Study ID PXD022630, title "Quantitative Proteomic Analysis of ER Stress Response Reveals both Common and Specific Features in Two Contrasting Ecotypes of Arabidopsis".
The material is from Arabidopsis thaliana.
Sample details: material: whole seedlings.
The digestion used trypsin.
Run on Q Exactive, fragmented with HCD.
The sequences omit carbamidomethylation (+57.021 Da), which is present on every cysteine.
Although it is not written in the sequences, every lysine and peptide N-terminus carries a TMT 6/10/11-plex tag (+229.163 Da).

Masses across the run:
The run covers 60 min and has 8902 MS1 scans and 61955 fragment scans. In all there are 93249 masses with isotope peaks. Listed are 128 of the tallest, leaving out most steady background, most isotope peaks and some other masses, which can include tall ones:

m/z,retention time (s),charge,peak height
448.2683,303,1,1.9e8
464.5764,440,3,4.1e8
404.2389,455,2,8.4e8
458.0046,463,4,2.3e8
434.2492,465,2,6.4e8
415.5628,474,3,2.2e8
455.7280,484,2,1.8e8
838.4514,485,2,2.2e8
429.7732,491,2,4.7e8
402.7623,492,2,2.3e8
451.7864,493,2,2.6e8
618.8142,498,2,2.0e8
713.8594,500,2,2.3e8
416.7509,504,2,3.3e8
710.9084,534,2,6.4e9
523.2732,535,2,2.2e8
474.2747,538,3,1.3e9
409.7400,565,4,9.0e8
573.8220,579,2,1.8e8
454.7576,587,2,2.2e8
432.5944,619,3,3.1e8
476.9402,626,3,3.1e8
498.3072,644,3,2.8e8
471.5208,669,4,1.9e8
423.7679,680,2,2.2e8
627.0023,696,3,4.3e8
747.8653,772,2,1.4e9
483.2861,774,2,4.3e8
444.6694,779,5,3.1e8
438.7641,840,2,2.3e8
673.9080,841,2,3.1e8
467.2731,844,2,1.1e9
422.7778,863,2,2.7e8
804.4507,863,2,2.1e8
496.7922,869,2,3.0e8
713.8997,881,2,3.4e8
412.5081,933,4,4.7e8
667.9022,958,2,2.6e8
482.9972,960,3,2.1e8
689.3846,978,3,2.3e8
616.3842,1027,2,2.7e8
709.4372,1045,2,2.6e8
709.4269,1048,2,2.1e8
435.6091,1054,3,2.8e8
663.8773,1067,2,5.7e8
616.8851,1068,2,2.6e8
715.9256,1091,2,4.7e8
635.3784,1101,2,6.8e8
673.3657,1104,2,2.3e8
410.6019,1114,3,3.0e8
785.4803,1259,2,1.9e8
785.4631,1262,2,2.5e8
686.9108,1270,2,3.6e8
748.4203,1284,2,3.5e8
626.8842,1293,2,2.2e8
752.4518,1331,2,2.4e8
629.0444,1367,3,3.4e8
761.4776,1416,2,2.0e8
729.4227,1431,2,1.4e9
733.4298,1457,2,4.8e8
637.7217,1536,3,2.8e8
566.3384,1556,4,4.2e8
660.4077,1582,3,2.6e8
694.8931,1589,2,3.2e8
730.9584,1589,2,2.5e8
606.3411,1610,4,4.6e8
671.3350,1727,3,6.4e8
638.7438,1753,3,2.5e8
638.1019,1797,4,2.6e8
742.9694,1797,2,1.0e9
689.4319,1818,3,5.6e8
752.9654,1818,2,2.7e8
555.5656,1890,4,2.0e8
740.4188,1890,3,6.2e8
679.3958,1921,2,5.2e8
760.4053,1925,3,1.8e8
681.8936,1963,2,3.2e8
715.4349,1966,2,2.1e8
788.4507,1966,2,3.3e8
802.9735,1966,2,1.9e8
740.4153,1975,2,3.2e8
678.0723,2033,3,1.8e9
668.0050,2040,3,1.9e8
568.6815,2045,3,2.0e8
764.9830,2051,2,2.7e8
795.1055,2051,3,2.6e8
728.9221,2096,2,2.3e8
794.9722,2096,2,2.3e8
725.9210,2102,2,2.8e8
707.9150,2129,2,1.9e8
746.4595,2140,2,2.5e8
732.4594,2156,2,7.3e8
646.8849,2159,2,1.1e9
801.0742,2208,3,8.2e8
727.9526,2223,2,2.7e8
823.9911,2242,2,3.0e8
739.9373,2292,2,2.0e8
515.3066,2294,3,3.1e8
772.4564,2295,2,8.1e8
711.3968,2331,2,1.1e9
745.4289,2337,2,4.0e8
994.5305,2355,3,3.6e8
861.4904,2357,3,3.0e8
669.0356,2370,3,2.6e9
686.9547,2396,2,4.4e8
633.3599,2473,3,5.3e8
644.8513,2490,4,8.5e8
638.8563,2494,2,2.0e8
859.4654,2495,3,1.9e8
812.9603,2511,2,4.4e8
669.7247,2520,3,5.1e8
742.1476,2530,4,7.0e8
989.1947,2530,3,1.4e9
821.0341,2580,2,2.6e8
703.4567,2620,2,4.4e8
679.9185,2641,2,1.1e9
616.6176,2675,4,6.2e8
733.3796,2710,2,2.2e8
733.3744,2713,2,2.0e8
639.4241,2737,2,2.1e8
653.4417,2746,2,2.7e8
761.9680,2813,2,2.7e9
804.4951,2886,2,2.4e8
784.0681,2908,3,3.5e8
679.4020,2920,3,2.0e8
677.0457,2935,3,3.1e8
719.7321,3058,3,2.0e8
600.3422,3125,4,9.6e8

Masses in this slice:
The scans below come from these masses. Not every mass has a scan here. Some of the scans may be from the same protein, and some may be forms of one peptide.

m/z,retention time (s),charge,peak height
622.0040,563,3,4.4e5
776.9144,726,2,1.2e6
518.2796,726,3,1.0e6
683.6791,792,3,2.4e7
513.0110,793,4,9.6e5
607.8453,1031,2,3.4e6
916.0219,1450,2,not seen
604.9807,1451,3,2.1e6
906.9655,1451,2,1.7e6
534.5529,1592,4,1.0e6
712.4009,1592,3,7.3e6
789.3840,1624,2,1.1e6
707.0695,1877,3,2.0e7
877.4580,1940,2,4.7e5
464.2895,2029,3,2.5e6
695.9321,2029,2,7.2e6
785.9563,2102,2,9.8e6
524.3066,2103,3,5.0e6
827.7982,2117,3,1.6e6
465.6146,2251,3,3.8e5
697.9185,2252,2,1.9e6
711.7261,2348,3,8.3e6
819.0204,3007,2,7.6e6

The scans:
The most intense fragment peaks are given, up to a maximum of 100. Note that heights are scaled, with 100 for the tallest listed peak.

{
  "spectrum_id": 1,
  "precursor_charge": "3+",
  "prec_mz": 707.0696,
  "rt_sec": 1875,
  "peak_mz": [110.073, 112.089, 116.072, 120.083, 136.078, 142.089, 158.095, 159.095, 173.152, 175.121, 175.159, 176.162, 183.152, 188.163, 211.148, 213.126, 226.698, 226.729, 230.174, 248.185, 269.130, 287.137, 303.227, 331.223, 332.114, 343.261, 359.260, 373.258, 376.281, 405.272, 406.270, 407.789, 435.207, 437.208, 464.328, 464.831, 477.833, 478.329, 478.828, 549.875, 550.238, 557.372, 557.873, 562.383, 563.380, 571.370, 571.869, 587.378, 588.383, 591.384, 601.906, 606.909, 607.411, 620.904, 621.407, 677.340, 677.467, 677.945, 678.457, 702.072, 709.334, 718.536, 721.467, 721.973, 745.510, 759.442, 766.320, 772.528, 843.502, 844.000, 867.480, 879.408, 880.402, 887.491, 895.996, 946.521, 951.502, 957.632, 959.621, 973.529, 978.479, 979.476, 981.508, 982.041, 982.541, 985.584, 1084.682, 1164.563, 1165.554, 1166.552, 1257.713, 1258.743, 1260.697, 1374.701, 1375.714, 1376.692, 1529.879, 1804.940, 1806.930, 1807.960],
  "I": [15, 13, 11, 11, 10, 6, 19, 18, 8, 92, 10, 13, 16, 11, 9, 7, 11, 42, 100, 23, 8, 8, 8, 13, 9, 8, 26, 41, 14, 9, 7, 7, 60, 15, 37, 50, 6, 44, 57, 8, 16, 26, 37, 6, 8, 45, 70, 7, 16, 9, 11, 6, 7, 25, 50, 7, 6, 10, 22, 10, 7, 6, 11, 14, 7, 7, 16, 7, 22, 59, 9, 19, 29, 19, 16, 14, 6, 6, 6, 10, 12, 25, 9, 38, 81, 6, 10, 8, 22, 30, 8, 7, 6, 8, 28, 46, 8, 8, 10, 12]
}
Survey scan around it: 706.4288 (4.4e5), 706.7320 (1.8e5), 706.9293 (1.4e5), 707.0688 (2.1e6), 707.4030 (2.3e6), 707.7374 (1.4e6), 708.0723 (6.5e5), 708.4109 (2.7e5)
Assigned peaks:
- y1 +R, 175.121
- y3 +ME, 435.207
- y4 +D, 550.238
- y6 +SE, 766.320
- y7 +I, 879.408
- y8 +V, 978.479
- y9 +W, 1164.563
- y11 +PI, 1374.701
- b1 +T, 331.223
- b3 +GK, 745.510
- b3^2, 373.258
- b5^2 +PI, 478.329
- b6^2 +W, 571.370
- b7^2 +V, 620.904
- y1-17, 158.095
- y2-17, 287.137
- a1, 303.227
- internal-SED, 332.114
- Imm-R-17, 112.089
- Imm-W, 159.095
- intact tag, 230.174
Suggested sequence: TGKPIWVISEDMER
Assignment confidence: 0.99
Protein: Chloroplastic ATP-dependent Clp protease proteolytic subunit 1 (clpP1, P56772)

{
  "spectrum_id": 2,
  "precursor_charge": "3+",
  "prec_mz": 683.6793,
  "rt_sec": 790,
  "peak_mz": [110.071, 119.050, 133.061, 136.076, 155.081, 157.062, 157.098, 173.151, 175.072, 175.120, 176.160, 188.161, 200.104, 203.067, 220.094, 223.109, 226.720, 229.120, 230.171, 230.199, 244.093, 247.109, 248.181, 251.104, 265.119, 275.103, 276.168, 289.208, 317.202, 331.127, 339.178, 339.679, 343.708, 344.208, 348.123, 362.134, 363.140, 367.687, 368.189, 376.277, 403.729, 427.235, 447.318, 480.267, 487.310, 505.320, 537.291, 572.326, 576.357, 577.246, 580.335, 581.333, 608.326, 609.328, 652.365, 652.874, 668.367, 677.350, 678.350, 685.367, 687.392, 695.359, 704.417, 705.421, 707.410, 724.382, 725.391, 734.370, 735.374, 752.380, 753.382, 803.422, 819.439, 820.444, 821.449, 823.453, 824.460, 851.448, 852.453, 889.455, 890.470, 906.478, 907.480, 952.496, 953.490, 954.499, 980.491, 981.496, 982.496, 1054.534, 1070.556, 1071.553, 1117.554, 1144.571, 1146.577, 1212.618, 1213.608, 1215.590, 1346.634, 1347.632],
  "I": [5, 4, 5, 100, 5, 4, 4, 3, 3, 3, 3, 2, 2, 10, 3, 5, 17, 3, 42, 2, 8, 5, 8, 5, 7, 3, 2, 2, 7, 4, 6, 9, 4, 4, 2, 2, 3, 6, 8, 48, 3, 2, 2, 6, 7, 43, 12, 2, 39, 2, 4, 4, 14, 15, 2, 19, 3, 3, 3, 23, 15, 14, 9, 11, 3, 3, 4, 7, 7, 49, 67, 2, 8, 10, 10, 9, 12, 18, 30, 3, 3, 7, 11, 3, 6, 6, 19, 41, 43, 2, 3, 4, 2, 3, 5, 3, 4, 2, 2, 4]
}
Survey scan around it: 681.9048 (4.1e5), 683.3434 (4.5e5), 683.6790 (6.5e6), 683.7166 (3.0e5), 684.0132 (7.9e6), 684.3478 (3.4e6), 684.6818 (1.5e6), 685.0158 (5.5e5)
Assigned peaks:
- y1 +K, 376.277
- y2 +E, 505.320
- y3 +A, 576.357
- y4 +Q, 704.417
- y5 +D, 819.439
- y6 +S, 906.478
- b1 +S, 317.202
- b2 +Y, 480.267
- b3 +G, 537.291
- b4 +A, 608.326
- b5 +S, 695.359
- b6 +G, 752.380
- b7 +V, 851.448
- b8 +E, 980.491
- y2-18, 487.310
- y4-17, 687.392
- y4-18^2, 343.708
- y6-17, 889.455
- b5-18, 677.350
- b6-18, 734.370
- a1, 289.208
- a4, 580.335
- a6, 724.382
- a7, 823.453
- a8, 952.496
- internal-GV, 157.098
- internal-SD-28, 175.072
- internal-QA, 200.104
- internal-SD, 203.067
- internal-YS-28, 223.109
- internal-VE, 229.120
- internal-DQ, 244.093
- internal-YS, 251.104
- internal-SDQ, 331.127
- Imm-Y, 136.076
- intact tag, 230.171
- y6-17 isotope, 890.470
Suggested sequence: SYGASGVEYSDQAEK
Assignment confidence: 0.90
Protein: Formate--tetrahydrofolate ligase (THFS, Q9SPK5)

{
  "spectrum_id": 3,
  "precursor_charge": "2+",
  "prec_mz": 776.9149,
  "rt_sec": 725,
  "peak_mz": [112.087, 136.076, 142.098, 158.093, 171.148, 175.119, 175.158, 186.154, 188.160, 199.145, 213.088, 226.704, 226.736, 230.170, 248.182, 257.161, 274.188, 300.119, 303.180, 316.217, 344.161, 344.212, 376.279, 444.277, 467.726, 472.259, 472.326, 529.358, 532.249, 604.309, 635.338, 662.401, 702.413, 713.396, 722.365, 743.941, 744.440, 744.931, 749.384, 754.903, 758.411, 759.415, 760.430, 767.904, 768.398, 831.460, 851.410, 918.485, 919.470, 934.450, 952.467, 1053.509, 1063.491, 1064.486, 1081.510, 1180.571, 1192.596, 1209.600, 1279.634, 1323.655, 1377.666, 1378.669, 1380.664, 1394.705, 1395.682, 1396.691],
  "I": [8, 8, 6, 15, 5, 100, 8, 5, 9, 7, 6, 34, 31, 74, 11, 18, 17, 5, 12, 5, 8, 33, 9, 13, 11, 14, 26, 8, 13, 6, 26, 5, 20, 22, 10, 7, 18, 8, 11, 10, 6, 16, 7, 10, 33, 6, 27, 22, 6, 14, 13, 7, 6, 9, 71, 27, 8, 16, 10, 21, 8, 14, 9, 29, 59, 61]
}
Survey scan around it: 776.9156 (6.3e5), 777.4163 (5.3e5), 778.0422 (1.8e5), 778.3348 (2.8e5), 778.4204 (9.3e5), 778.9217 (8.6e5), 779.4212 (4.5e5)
Assigned peaks:
- y1 +R, 175.119
- y2 +V, 274.188
- y4 +VV, 472.326
- y6 +TE, 702.413
- y7 +E, 831.460
- y8 +S, 918.485
- y10 +QY, 1209.600
- b1 +N, 344.212
- b3 +QY, 635.338
- b4 +S, 722.365
- b5 +E, 851.410
- b6 +T, 952.467
- b7 +E, 1081.510
- b8 +V, 1180.571
- b9 +V, 1279.634
- y1-17, 158.093
- y2-17, 257.161
- y10-17, 1192.596
- b6-18, 934.450
- b7-18, 1063.491
- b7-17, 1064.486
- a1, 316.217
- a2, 444.277
- a7, 1053.509
- precursor-18^2, 767.904
- precursor-17^2, 768.398
- internal-VV-28, 171.148
- internal-VV, 199.145
- Imm-R-17, 112.087
- Imm-Y, 136.076
- intact tag, 230.170
Suggested sequence: NQYSETEVVVR
Assignment confidence: 0.90
Protein: Membrane protein of ER body 1 (MEB1, Q8W4P8)

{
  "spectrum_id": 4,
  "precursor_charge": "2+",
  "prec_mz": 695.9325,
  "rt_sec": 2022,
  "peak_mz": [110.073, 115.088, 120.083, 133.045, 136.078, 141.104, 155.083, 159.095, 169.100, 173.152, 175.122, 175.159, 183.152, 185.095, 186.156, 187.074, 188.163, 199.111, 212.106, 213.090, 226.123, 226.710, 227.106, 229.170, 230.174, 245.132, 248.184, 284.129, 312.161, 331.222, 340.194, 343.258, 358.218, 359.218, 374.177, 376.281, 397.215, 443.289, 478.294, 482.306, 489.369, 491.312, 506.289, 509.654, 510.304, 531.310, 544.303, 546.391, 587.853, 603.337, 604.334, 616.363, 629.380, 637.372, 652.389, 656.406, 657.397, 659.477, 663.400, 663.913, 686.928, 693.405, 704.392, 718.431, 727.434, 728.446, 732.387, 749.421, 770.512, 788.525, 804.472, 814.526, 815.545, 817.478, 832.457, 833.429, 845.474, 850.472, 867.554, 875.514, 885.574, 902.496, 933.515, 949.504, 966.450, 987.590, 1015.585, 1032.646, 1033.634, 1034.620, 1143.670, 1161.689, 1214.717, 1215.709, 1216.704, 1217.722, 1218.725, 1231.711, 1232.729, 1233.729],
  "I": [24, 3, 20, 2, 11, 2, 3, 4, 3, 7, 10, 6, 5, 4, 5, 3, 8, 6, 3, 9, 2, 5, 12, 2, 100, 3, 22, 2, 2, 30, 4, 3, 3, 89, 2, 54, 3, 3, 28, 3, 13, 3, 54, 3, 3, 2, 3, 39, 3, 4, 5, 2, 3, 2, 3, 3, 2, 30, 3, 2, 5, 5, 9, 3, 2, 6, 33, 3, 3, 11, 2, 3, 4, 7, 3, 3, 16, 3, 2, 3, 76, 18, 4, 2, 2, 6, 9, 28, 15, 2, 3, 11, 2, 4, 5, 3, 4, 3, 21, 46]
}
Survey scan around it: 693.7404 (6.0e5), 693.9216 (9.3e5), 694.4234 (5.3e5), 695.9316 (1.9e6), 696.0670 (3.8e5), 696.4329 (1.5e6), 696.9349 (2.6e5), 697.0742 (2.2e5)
Assigned peaks:
- y1 +K, 376.281
- y2 +L, 489.369
- y3 +G, 546.391
- y4 +L, 659.477
- y5 +E, 788.525
- y6 +P, 885.574
- y6^2, 443.289
- y7 +F, 1032.646
- b1 +E, 359.218
- b2 +F, 506.289
- b3 +P, 603.337
- b4 +E, 732.387
- b5 +L, 845.474
- b6 +G, 902.496
- b7 +L, 1015.585
- y5-18, 770.512
- y6-18, 867.554
- a1, 331.222
- a2, 478.294
- a4, 704.392
- a5, 817.478
- a7, 987.590
- precursor-18^2, 686.928
- internal-PE-28, 199.111
- internal-PE, 227.106
- internal-FP, 245.132
- internal-PEL, 340.194
- internal-FPE, 374.177
- internal-PELG, 397.215
- internal-PELGL, 510.304
- Imm-F, 120.083
- intact tag, 230.174
- y7 isotope, 1033.634
- y7 2nd isotope, 1034.620
Suggested sequence: EFPELGLK
Assignment confidence: 0.99
Protein: Berberine bridge enzyme-like 19 (At4g20830, Q9SVG4) (or a close relative)

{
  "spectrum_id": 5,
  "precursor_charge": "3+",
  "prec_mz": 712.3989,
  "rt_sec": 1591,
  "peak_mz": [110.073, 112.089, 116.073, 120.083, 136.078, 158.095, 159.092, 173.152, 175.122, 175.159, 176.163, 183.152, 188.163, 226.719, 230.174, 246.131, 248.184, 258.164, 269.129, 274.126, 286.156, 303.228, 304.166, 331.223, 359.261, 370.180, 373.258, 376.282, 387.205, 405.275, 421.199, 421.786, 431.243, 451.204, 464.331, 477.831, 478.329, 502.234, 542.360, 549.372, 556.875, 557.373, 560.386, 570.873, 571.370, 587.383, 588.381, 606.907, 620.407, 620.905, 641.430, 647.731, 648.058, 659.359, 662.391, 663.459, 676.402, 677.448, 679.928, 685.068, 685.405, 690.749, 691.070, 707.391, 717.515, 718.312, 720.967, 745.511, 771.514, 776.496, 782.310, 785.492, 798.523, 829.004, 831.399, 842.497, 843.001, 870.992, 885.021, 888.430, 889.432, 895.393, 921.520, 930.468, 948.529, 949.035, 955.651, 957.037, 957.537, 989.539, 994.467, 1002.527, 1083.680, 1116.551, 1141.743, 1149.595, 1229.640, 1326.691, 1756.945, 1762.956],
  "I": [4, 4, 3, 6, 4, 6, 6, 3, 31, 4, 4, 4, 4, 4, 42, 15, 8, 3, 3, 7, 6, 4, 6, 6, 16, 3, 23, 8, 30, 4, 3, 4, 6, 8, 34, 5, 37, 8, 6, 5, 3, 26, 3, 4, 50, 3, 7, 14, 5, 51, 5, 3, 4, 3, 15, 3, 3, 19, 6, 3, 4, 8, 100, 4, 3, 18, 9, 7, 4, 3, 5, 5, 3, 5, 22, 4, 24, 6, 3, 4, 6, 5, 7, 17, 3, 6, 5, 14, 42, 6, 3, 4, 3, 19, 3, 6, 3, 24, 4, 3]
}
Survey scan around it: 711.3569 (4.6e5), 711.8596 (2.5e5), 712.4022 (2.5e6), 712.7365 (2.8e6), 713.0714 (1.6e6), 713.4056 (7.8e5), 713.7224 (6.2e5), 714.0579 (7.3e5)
Against scan 1, the neutral mass is about 15.99 Da heavier. Shared peaks include scan 1's b1, b3, b3^2, b5^2, b6^2, b7^2 and y1. Moved by the same mass: that scan's y3 to 451.204, y6 to 782.310, y7 to 895.393, y8 to 994.467.
Assigned peaks:
- y1 +R, 175.122
- y2 +E, 304.166
- y3 +M[Oxidation], 451.204
- y6 +SED, 782.310
- y7 +I, 895.393
- y8 +V, 994.467
- b1 +T, 331.223
- b3 +GK, 745.511
- b3^2, 373.258
- b4^2 +P, 421.786
- b5 +I, 955.651
- b5^2, 478.329
- b6 +W, 1141.743
- b6^2, 571.370
- b7^2 +V, 620.905
- b8^2 +I, 677.448
- b9^2 +S, 720.967
- b10^2 +E, 785.492
- b11^2 +D, 843.001
- y1-17, 158.095
- y2-18, 286.156
- y3-64, 387.205
- y4-64, 502.234
- y6-64, 718.312
- y7-64, 831.399
- y8-64, 930.468
- y9-64, 1116.551
- y10-64, 1229.640
- y11-64, 1326.691
- a1, 303.228
- a3, 717.515
- precursor-64^3, 691.070
- Imm-R-17, 112.089
- Imm-W, 159.092
- intact tag, 230.174
Suggested sequence: TGKPIWVISEDM[Oxidation]ER
Assignment confidence: 0.99
Protein: Chloroplastic ATP-dependent Clp protease proteolytic subunit 1 (clpP1, P56772)

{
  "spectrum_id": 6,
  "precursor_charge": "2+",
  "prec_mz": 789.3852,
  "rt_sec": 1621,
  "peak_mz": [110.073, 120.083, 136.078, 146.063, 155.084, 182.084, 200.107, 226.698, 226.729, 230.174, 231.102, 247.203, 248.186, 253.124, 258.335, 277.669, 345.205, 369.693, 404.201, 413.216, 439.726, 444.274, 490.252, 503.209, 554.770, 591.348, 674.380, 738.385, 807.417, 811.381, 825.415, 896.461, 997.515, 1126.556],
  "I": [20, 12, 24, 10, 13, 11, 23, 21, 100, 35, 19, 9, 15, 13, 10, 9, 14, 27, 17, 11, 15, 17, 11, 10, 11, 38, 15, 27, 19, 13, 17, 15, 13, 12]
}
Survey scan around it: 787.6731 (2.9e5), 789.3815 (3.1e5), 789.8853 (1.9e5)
Assigned peaks:
- y1 +Y, 182.084
- y2 +A, 253.124
- b1 +D, 345.205
- b2 +V, 444.274
- b3 +F, 591.348
- b4 +M[Oxidation], 738.385
- b5 +S, 825.415
- b6 +A, 896.461
- b7 +T, 997.515
- b8 +E, 1126.556
- b4-64, 674.380
- b5-18, 807.417
- Imm-F, 120.083
- Imm-Y, 136.078
- intact tag, 230.174
Suggested sequence: DVFM[Oxidation]SATEAQAY
Assignment confidence: 0.99
Protein: Chloroplastic ATP-dependent Clp protease proteolytic subunit 1 (clpP1, P56772)

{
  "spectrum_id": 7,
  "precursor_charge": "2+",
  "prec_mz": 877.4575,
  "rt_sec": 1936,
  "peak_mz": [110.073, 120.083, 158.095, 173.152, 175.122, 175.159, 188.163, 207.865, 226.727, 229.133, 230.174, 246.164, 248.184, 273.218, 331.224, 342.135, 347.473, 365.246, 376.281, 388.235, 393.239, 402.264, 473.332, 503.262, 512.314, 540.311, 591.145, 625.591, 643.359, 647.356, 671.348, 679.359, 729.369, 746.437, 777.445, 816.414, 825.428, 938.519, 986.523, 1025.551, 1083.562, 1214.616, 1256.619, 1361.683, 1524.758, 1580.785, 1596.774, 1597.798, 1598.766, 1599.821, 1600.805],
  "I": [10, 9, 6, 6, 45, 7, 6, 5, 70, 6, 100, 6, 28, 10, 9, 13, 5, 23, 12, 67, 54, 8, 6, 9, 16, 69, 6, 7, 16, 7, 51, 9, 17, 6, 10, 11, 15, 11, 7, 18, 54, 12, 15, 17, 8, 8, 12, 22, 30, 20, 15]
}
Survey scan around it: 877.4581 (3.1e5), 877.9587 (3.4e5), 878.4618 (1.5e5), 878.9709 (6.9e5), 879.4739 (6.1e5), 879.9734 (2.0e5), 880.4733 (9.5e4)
Assigned peaks:
- y1 +R, 175.122
- y2 +A, 246.164
- y4 +AA, 388.235
- y5 +D, 503.262
- y7 +PE, 729.369
- y8 +S, 816.414
- y10 +GL, 986.523
- y11 +P, 1083.562
- y12 +M, 1214.616
- y13 +F, 1361.683
- b1 +Y, 393.239
- b2 +F, 540.311
- b3 +M, 671.348
- b5 +PG, 825.428
- b6 +L, 938.519
- b7 +S, 1025.551
- y1-17, 158.095
- y2-17, 229.133
- a1, 365.246
- a2, 512.314
- a3, 643.359
- internal-PED, 342.135
- Imm-F, 120.083
- intact tag, 230.174
Suggested sequence: YFMPGLSPEDAAAR
Assignment confidence: 0.99
Protein: Photosynthetic NDH subunit of lumenal location 2, chloroplastic (PNSL2, Q9XI73)

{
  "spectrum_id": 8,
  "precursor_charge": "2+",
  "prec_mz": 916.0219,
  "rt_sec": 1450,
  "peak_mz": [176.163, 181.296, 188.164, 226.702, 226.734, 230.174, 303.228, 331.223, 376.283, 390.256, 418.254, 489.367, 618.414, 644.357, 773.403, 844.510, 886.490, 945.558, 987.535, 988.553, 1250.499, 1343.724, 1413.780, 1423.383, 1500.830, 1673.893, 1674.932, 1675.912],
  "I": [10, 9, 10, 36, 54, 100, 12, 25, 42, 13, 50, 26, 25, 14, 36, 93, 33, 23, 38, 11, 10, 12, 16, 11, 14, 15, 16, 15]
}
Assigned peaks:
- y1 +K, 376.283
- y2 +I, 489.367
- y3 +E, 618.414
- y5 +PE, 844.510
- y6 +T, 945.558
- y10, 1413.780
- y11 +S, 1500.830
- b1 +T, 331.223
- b2 +S, 418.254
- b4 +PE, 644.357
- b5 +E, 773.403
- b6 +L, 886.490
- b7 +T, 987.535
- a1, 303.228
- a2, 390.256
- intact tag, 230.174
- b7 isotope, 988.553
Suggested sequence: TSPEELTPEEIK
Assignment confidence: 0.99
Protein: Formate--tetrahydrofolate ligase (THFS, Q9SPK5)

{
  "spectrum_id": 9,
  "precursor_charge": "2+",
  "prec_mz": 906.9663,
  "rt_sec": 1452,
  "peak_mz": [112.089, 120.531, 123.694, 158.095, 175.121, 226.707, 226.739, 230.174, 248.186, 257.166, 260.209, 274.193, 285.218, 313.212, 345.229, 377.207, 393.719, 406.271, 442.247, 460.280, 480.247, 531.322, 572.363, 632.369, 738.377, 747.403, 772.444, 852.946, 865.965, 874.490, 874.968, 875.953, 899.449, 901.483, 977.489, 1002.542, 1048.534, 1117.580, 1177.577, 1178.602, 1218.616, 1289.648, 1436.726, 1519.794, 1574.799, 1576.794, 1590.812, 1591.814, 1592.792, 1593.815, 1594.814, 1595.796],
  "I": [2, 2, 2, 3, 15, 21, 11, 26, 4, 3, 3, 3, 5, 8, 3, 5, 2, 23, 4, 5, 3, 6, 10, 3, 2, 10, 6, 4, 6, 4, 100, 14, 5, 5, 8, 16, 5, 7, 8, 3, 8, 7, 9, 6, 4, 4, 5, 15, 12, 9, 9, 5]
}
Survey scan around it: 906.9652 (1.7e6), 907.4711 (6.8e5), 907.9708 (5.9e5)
Assigned peaks:
- y1 +R, 175.121
- y2 +V, 274.193
- y3 +A, 345.229
- y5 +LN, 572.363
- y7 +AE, 772.444
- y8 +E, 901.483
- y9 +T, 1002.542
- y10 +D, 1117.580
- y11 +T, 1218.616
- y12 +A, 1289.648
- y13 +F, 1436.726
- b1 +M[Oxidation], 377.207
- y1-17, 158.095
- y2-17, 257.166
- y4-17, 442.247
- b2-64, 460.280
- b3-64, 531.322
- b4-64, 632.369
- b5-64, 747.403
- b7-64, 977.489
- b8-64, 1048.534
- b9-64, 1177.577
- b13-64, 1574.799
- precursor-64^2, 874.968
- Imm-R-17, 112.089
- intact tag, 230.174
Suggested sequence: M[Oxidation]FATDTEAELNAVR
Assignment confidence: 0.99
Protein: Formate--tetrahydrofolate ligase (THFS, Q9SPK5)

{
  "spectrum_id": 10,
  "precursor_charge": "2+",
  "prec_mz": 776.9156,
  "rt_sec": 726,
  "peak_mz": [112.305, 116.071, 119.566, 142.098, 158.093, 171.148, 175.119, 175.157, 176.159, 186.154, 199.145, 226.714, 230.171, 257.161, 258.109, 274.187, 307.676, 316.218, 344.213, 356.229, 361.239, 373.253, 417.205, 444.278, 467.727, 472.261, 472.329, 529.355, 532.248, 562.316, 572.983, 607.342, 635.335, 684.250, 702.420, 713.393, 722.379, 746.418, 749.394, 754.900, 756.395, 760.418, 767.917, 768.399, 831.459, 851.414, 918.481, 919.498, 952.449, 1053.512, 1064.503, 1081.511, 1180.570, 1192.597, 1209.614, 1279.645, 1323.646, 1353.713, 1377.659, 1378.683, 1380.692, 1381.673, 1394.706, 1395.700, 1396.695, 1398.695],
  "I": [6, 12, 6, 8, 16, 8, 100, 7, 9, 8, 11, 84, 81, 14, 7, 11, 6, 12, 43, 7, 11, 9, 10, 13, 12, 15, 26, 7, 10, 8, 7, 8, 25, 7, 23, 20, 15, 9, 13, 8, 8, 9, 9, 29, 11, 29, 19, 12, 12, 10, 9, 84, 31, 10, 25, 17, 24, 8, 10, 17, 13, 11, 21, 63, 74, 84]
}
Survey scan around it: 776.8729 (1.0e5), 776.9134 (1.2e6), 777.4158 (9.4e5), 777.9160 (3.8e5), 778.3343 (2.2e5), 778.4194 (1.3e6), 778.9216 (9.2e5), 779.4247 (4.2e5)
The same precursor as scan 3 and at about the same time. The peaks in common include that scan's b9, y1, y2, y4, y6, y7, y8 and y10.
Assigned peaks:
- y1 +R, 175.119
- y2 +V, 274.187
- y3 +V, 373.253
- y4 +V, 472.329
- y6 +TE, 702.420
- y7 +E, 831.459
- y8 +S, 918.481
- y10 +QY, 1209.614
- b1 +N, 344.213
- b2 +Q, 472.261
- b3 +Y, 635.335
- b4 +S, 722.379
- b5 +E, 851.414
- b6 +T, 952.449
- b7 +E, 1081.511
- b8 +V, 1180.570
- b9 +V, 1279.645
- b10 +V, 1378.683
- y1-17, 158.093
- y2-17, 257.161
- y3-17, 356.229
- y10-17, 1192.597
- b7-17, 1064.503
- a1, 316.218
- a2, 444.278
- a3, 607.342
- a7, 1053.512
- precursor-18^2, 767.917
- precursor-17^2, 768.399
- internal-VV-28, 171.148
- internal-VV, 199.145
- intact tag, 230.171
- y8 isotope, 919.498
Suggested sequence: NQYSETEVVVR
Assignment confidence: 0.99
Protein: Membrane protein of ER body 1 (MEB1, Q8W4P8)

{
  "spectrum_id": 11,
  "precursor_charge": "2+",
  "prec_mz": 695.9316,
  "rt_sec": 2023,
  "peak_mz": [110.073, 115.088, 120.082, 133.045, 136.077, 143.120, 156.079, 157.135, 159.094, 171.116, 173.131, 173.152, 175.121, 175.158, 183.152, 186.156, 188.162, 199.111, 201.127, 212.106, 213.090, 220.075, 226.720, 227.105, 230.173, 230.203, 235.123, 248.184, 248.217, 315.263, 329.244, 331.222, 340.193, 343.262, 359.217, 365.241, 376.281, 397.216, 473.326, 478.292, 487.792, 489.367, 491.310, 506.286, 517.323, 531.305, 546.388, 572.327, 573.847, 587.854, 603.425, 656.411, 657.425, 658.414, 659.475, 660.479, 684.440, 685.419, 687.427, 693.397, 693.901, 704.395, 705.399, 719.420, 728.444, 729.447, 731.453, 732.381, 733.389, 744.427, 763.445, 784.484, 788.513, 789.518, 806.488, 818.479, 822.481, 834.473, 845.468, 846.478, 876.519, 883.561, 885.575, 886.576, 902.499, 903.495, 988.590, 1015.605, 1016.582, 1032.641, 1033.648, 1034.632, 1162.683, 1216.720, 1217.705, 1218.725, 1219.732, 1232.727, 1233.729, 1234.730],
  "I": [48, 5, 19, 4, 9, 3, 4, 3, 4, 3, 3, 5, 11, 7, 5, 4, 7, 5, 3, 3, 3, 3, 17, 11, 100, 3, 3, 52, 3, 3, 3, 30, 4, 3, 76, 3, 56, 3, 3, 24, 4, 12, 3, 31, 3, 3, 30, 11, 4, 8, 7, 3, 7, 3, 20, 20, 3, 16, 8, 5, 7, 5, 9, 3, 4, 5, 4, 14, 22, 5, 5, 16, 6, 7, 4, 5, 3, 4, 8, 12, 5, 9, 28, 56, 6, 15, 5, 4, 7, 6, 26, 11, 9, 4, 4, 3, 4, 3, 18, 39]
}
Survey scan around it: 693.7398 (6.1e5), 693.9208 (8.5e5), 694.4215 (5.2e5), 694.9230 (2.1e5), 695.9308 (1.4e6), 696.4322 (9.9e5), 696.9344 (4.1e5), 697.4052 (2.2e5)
Same precursor as scan 4 and at about the same time. Shared peaks include scan 4's b6, y1, y2, y3, y4, y5, y6 and y7.
Assigned peaks:
- y1 +K, 376.281
- y2 +L, 489.367
- y3 +G, 546.388
- y4 +L, 659.475
- y5 +E, 788.513
- y6 +P, 885.575
- y7 +F, 1032.641
- b1 +E, 359.217
- b2 +F, 506.286
- b4 +PE, 732.381
- b5 +L, 845.468
- b6 +G, 902.499
- a1, 331.222
- a2, 478.292
- a4, 704.395
- precursor-17^2, 687.427
- internal-PEL, 340.193
- internal-PELG, 397.216
- Imm-F, 120.082
- intact tag, 230.173
Suggested sequence: EFPELGLK
Assignment confidence: 0.99
Protein: Berberine bridge enzyme-like 19 (At4g20830, Q9SVG4) (or a close relative)

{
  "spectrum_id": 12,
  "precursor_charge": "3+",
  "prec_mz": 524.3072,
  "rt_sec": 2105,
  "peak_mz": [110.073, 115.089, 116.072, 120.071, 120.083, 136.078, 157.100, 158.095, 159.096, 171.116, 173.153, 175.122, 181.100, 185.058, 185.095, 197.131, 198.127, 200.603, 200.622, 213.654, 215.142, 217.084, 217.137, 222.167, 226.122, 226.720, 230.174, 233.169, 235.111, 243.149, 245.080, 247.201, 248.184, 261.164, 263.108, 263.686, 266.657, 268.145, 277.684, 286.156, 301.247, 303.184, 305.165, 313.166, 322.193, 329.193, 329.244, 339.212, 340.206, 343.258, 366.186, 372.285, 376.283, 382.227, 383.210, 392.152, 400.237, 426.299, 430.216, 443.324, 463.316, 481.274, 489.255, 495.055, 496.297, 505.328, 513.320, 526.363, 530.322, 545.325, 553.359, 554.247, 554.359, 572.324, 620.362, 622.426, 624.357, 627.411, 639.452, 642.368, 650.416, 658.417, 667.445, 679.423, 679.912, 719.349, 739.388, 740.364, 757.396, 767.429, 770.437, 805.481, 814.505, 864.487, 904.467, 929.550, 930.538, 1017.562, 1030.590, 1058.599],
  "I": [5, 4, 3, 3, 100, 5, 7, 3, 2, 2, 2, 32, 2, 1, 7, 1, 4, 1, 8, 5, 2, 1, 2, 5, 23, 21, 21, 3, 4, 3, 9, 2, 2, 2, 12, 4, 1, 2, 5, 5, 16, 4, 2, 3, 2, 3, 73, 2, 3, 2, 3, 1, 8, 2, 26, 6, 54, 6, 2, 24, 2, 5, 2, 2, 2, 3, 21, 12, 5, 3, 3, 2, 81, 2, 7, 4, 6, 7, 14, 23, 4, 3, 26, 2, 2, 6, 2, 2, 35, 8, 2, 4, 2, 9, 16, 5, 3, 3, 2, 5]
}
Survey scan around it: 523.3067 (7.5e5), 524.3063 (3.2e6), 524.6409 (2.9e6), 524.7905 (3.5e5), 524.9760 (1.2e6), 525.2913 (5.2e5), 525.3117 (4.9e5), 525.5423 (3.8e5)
Assigned peaks:
- y1 +R, 175.122
- y2 +Q, 303.184
- y3 +P, 400.237
- y3^2, 200.622
- y4 +I, 513.320
- y5 +E, 642.368
- y6 +D, 757.396
- y7 +F, 904.467
- y8 +L, 1017.562
- b1 +V, 329.244
- b2 +P, 426.299
- b3 +Q, 554.359
- b4 +L, 667.445
- b6 +FD, 929.550
- b7 +E, 1058.599
- y1-17, 158.095
- y2-17, 286.156
- y3-18, 382.227
- y3-17, 383.210
- y4-17, 496.297
- y5-18, 624.357
- y6-18, 739.388
- y6-17, 740.364
- b4-17, 650.416
- a1, 301.247
- a3, 526.363
- a4, 639.452
- a7, 1030.590
- internal-PQ-28, 198.127
- internal-DE-28, 217.084
- internal-PQ, 226.122
- internal-LF-28, 233.169
- internal-FD-28, 235.111
- internal-DE, 245.080
- internal-LF, 261.164
- internal-FD, 263.108
- internal-PQL, 339.212
- internal-FDE, 392.152
- Imm-F, 120.083
- intact tag, 230.174
- b6 isotope, 930.538
Suggested sequence: VPQLFDEIPQR
Assignment confidence: 0.99
Protein: Small ribosomal subunit protein mL103 (rPPR7) (At4g36680, Q9M065)

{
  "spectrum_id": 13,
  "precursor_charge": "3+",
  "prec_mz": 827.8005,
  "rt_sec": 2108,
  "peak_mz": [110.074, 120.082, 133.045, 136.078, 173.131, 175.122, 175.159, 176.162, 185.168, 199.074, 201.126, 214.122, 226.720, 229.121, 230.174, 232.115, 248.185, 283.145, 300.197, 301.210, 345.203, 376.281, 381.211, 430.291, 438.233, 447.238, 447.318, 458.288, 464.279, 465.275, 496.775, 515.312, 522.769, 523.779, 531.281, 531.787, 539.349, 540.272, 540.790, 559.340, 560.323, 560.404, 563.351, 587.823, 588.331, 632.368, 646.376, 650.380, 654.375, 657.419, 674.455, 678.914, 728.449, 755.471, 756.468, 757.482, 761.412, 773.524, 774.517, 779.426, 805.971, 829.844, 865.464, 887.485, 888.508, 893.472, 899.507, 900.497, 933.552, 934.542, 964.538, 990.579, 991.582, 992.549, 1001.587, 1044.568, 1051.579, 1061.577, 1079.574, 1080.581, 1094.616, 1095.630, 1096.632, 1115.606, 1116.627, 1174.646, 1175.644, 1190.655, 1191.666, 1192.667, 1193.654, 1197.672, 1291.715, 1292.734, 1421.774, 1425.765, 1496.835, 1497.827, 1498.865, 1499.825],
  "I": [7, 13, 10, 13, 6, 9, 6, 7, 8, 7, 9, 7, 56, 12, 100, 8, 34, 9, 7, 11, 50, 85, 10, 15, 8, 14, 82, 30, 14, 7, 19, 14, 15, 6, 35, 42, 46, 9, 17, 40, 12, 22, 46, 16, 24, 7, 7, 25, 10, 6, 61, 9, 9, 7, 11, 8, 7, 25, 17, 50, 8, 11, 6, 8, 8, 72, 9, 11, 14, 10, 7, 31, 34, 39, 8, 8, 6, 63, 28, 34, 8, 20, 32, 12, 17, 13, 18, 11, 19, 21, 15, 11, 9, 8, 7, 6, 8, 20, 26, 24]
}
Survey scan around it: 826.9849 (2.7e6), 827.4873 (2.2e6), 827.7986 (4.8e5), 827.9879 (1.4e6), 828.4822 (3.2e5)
Assigned peaks:
- y1 +K, 376.281
- y2 +A, 447.318
- y3 +L, 560.404
- y4 +N, 674.455
- y5 +V, 773.524
- y6 +C, 933.552
- y7 +G, 990.579
- y9 +EA, 1190.655
- b1 +A, 301.210
- b2 +Y, 464.279
- b3 +V, 563.351
- b4 +S, 650.380
- b5 +E, 779.426
- b6 +N, 893.472
- b7 +V, 992.549
- b8 +S, 1079.574
- b9 +L, 1192.667
- b10 +V, 1291.715
- y2-17, 430.291
- y4-17, 657.419
- y8-17, 1044.568
- b4-18, 632.368
- b5-18, 761.412
- b9-18, 1174.646
- b9-17, 1175.644
- a6, 865.464
- a7, 964.538
- a8, 1051.579
- internal-SL-28, 173.131
- internal-SL, 201.126
- internal-NV, 214.122
- internal-VE, 229.121
- internal-VSL, 300.197
- Imm-C(cam), 133.045
- Imm-Y, 136.078
- intact tag, 230.174
- b2 isotope, 465.275
- y5 isotope, 774.517
- y6 isotope, 934.542
- y7 isotope, 991.582
- b8 isotope, 1080.581
- b9 isotope, 1193.654
- b10 isotope, 1292.734
Suggested sequence: AYVSENVSLVEAGCVNLAK
Assignment confidence: 0.99
Protein: Formate--tetrahydrofolate ligase (THFS, Q9SPK5)
Further peaks fit a co-eluting peptide: DITPVMLDYK, 2+, precursor 826.98. Ions: b2 458.288, y2 539.349, b3 559.340, y3 654.375, b5 755.471, y7 1094.616

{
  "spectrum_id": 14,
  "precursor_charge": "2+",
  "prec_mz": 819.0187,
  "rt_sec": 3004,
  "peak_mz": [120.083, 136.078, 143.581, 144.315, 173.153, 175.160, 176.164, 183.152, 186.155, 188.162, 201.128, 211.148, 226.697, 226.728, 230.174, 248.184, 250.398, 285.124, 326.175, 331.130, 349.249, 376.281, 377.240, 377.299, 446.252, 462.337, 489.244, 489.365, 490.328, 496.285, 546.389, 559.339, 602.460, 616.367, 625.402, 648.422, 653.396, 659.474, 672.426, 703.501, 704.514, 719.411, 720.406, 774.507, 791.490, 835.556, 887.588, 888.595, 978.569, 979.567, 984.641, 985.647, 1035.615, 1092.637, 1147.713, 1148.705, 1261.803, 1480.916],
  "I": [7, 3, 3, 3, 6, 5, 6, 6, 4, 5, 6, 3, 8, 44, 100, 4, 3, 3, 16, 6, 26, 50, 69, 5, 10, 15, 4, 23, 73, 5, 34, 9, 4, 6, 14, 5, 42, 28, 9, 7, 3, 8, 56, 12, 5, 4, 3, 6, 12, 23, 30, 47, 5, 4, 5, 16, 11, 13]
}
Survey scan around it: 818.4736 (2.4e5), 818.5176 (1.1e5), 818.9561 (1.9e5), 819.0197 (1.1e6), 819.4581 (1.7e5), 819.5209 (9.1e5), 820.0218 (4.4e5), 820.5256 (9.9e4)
Assigned peaks:
- y1 +K, 376.281
- y2 +I, 489.365
- y3 +G, 546.389
- y4 +I, 659.474
- y5 +D, 774.507
- y6 +L, 887.588
- y7 +P, 984.641
- y8 +Y, 1147.713
- b1 +F, 377.240
- b2 +L, 490.328
- b3 +Y, 653.396
- b6 +PLD, 978.569
- a1, 349.249
- a2, 462.337
- a3, 625.402
- internal-PL-28, 183.152
- internal-PL, 211.148
- internal-PLD, 326.175
- internal-YPLD, 489.244
- internal-PLDIG, 496.285
- Imm-F, 120.083
- Imm-Y, 136.078
- intact tag, 230.174
Suggested sequence: FLYPLDIGIK
Assignment confidence: 0.99
Protein: Formate--tetrahydrofolate ligase (THFS, Q9SPK5)

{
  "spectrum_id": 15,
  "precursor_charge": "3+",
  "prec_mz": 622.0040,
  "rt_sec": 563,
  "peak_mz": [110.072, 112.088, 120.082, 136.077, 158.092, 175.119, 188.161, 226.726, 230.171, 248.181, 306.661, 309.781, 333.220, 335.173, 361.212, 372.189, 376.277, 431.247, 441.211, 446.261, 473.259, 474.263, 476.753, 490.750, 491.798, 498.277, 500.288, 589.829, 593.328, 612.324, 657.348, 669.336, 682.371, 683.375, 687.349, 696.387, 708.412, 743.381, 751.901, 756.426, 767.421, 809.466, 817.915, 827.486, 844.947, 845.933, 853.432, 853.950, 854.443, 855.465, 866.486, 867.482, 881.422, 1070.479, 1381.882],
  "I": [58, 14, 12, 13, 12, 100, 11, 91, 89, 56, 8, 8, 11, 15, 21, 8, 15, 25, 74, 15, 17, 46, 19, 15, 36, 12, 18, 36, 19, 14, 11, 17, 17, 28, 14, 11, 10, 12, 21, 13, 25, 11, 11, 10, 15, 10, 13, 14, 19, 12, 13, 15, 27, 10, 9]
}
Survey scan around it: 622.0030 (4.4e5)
Assigned peaks:
- y1 +R, 175.119
- y4 +PLD, 500.288
- y9^2, 491.798
- y14^2, 683.375
- y15^2 +H, 751.901
- b1 +M, 361.212
- b2 +H, 498.277
- b4 +GG, 612.324
- b4^2, 306.661
- b5 +G, 669.336
- b5^2, 335.173
- b7 +PD, 881.422
- b7^2, 441.211
- b8^2 +V, 490.750
- b12^2, 682.371
- b15^2 +PLD, 844.947
- y1-17, 158.092
- y6-17, 696.387
- y7-17, 767.421
- y8-17, 866.486
- y15-17^2, 743.381
- a1, 333.220
- a7, 853.432
- Imm-H, 110.072
- Imm-R-17, 112.088
- intact tag, 230.171
- a7 isotope, 854.443
- y8-17 isotope, 867.482
Suggested sequence: MHGGGPDVVAGRPLDR as its M+1 isotope
Assignment confidence: 0.90
Protein: Formate--tetrahydrofolate ligase (THFS, Q9SPK5)

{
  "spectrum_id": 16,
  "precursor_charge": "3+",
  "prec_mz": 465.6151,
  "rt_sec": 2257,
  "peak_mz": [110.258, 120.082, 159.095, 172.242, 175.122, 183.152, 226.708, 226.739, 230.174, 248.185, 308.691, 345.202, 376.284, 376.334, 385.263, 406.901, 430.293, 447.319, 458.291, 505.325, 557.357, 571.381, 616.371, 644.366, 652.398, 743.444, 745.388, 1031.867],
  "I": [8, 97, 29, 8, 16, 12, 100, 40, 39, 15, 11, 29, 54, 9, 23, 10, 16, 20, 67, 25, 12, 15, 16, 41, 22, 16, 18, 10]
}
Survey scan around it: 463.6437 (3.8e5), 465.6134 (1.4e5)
Assigned peaks:
- y1 +K, 376.284
- y2 +E, 505.325
- y3 +F, 652.398
- b1 +D, 345.202
- b2 +I, 458.291
- b3 +W, 644.366
- b4 +V, 743.444
- a2, 430.293
- a3, 616.371
- Imm-F, 120.082
- Imm-W, 159.095
- intact tag, 230.174
Suggested sequence: DIWVFEK
Assignment confidence: 0.95
Protein: Large ribosomal subunit protein mL45 (AT9943_LOCUS20207, A0A7G2FAP4)

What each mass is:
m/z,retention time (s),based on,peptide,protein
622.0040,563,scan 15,MHGGGPDVVAGRPLDR as its M+1 isotope,THFS
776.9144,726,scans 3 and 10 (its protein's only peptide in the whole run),NQYSETEVVVR,MEB1 (rests on one peptide)
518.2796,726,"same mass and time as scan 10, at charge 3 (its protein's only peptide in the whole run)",NQYSETEVVVR,MEB1 (rests on one peptide)
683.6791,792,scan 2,SYGASGVEYSDQAEK,THFS
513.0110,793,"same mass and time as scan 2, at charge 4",SYGASGVEYSDQAEK,THFS
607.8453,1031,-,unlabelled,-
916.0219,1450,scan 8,TSPEELTPEEIK,THFS
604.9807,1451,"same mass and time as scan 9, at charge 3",M[Oxidation]FATDTEAELNAVR,THFS
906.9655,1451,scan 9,M[Oxidation]FATDTEAELNAVR,THFS
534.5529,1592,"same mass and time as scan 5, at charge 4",TGKPIWVISEDM[Oxidation]ER,clpP1
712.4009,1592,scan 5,TGKPIWVISEDM[Oxidation]ER,clpP1
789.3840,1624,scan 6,DVFM[Oxidation]SATEAQAY,clpP1
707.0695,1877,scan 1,TGKPIWVISEDMER,clpP1
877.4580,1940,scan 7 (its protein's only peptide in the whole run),YFMPGLSPEDAAAR,PNSL2 (rests on one peptide)
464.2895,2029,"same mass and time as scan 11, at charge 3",EFPELGLK,At4g20830 (or a close relative)
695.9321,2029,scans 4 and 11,EFPELGLK,At4g20830 (or a close relative)
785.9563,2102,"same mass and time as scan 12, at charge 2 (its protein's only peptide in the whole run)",VPQLFDEIPQR,At4g36680 (rests on one peptide)
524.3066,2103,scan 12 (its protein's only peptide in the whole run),VPQLFDEIPQR,At4g36680 (rests on one peptide)
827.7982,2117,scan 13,AYVSENVSLVEAGCVNLAK,THFS
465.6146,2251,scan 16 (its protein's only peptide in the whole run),DIWVFEK,Large ribosomal subunit protein mL45 (A0A7G2FAP4) (rests on one peptide)
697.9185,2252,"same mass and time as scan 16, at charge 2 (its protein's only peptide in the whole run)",DIWVFEK,Large ribosomal subunit protein mL45 (A0A7G2FAP4) (rests on one peptide)
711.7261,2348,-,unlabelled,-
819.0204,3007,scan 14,FLYPLDIGIK,THFS

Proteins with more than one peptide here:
- Scans 1, 5 and 6: 2 peptides of Chloroplastic ATP-dependent Clp protease proteolytic subunit 1 (clpP1, P56772). These scans cover residues 162-187 of its 196 residues.
- Scans 2, 8, 9, 13, 14 and 15: 6 peptides of Formate--tetrahydrofolate ligase (THFS, Q9SPK5). These scans cover residues 204-215, 405-439, 457-470, 514-523 and 532-546 of its 634 residues.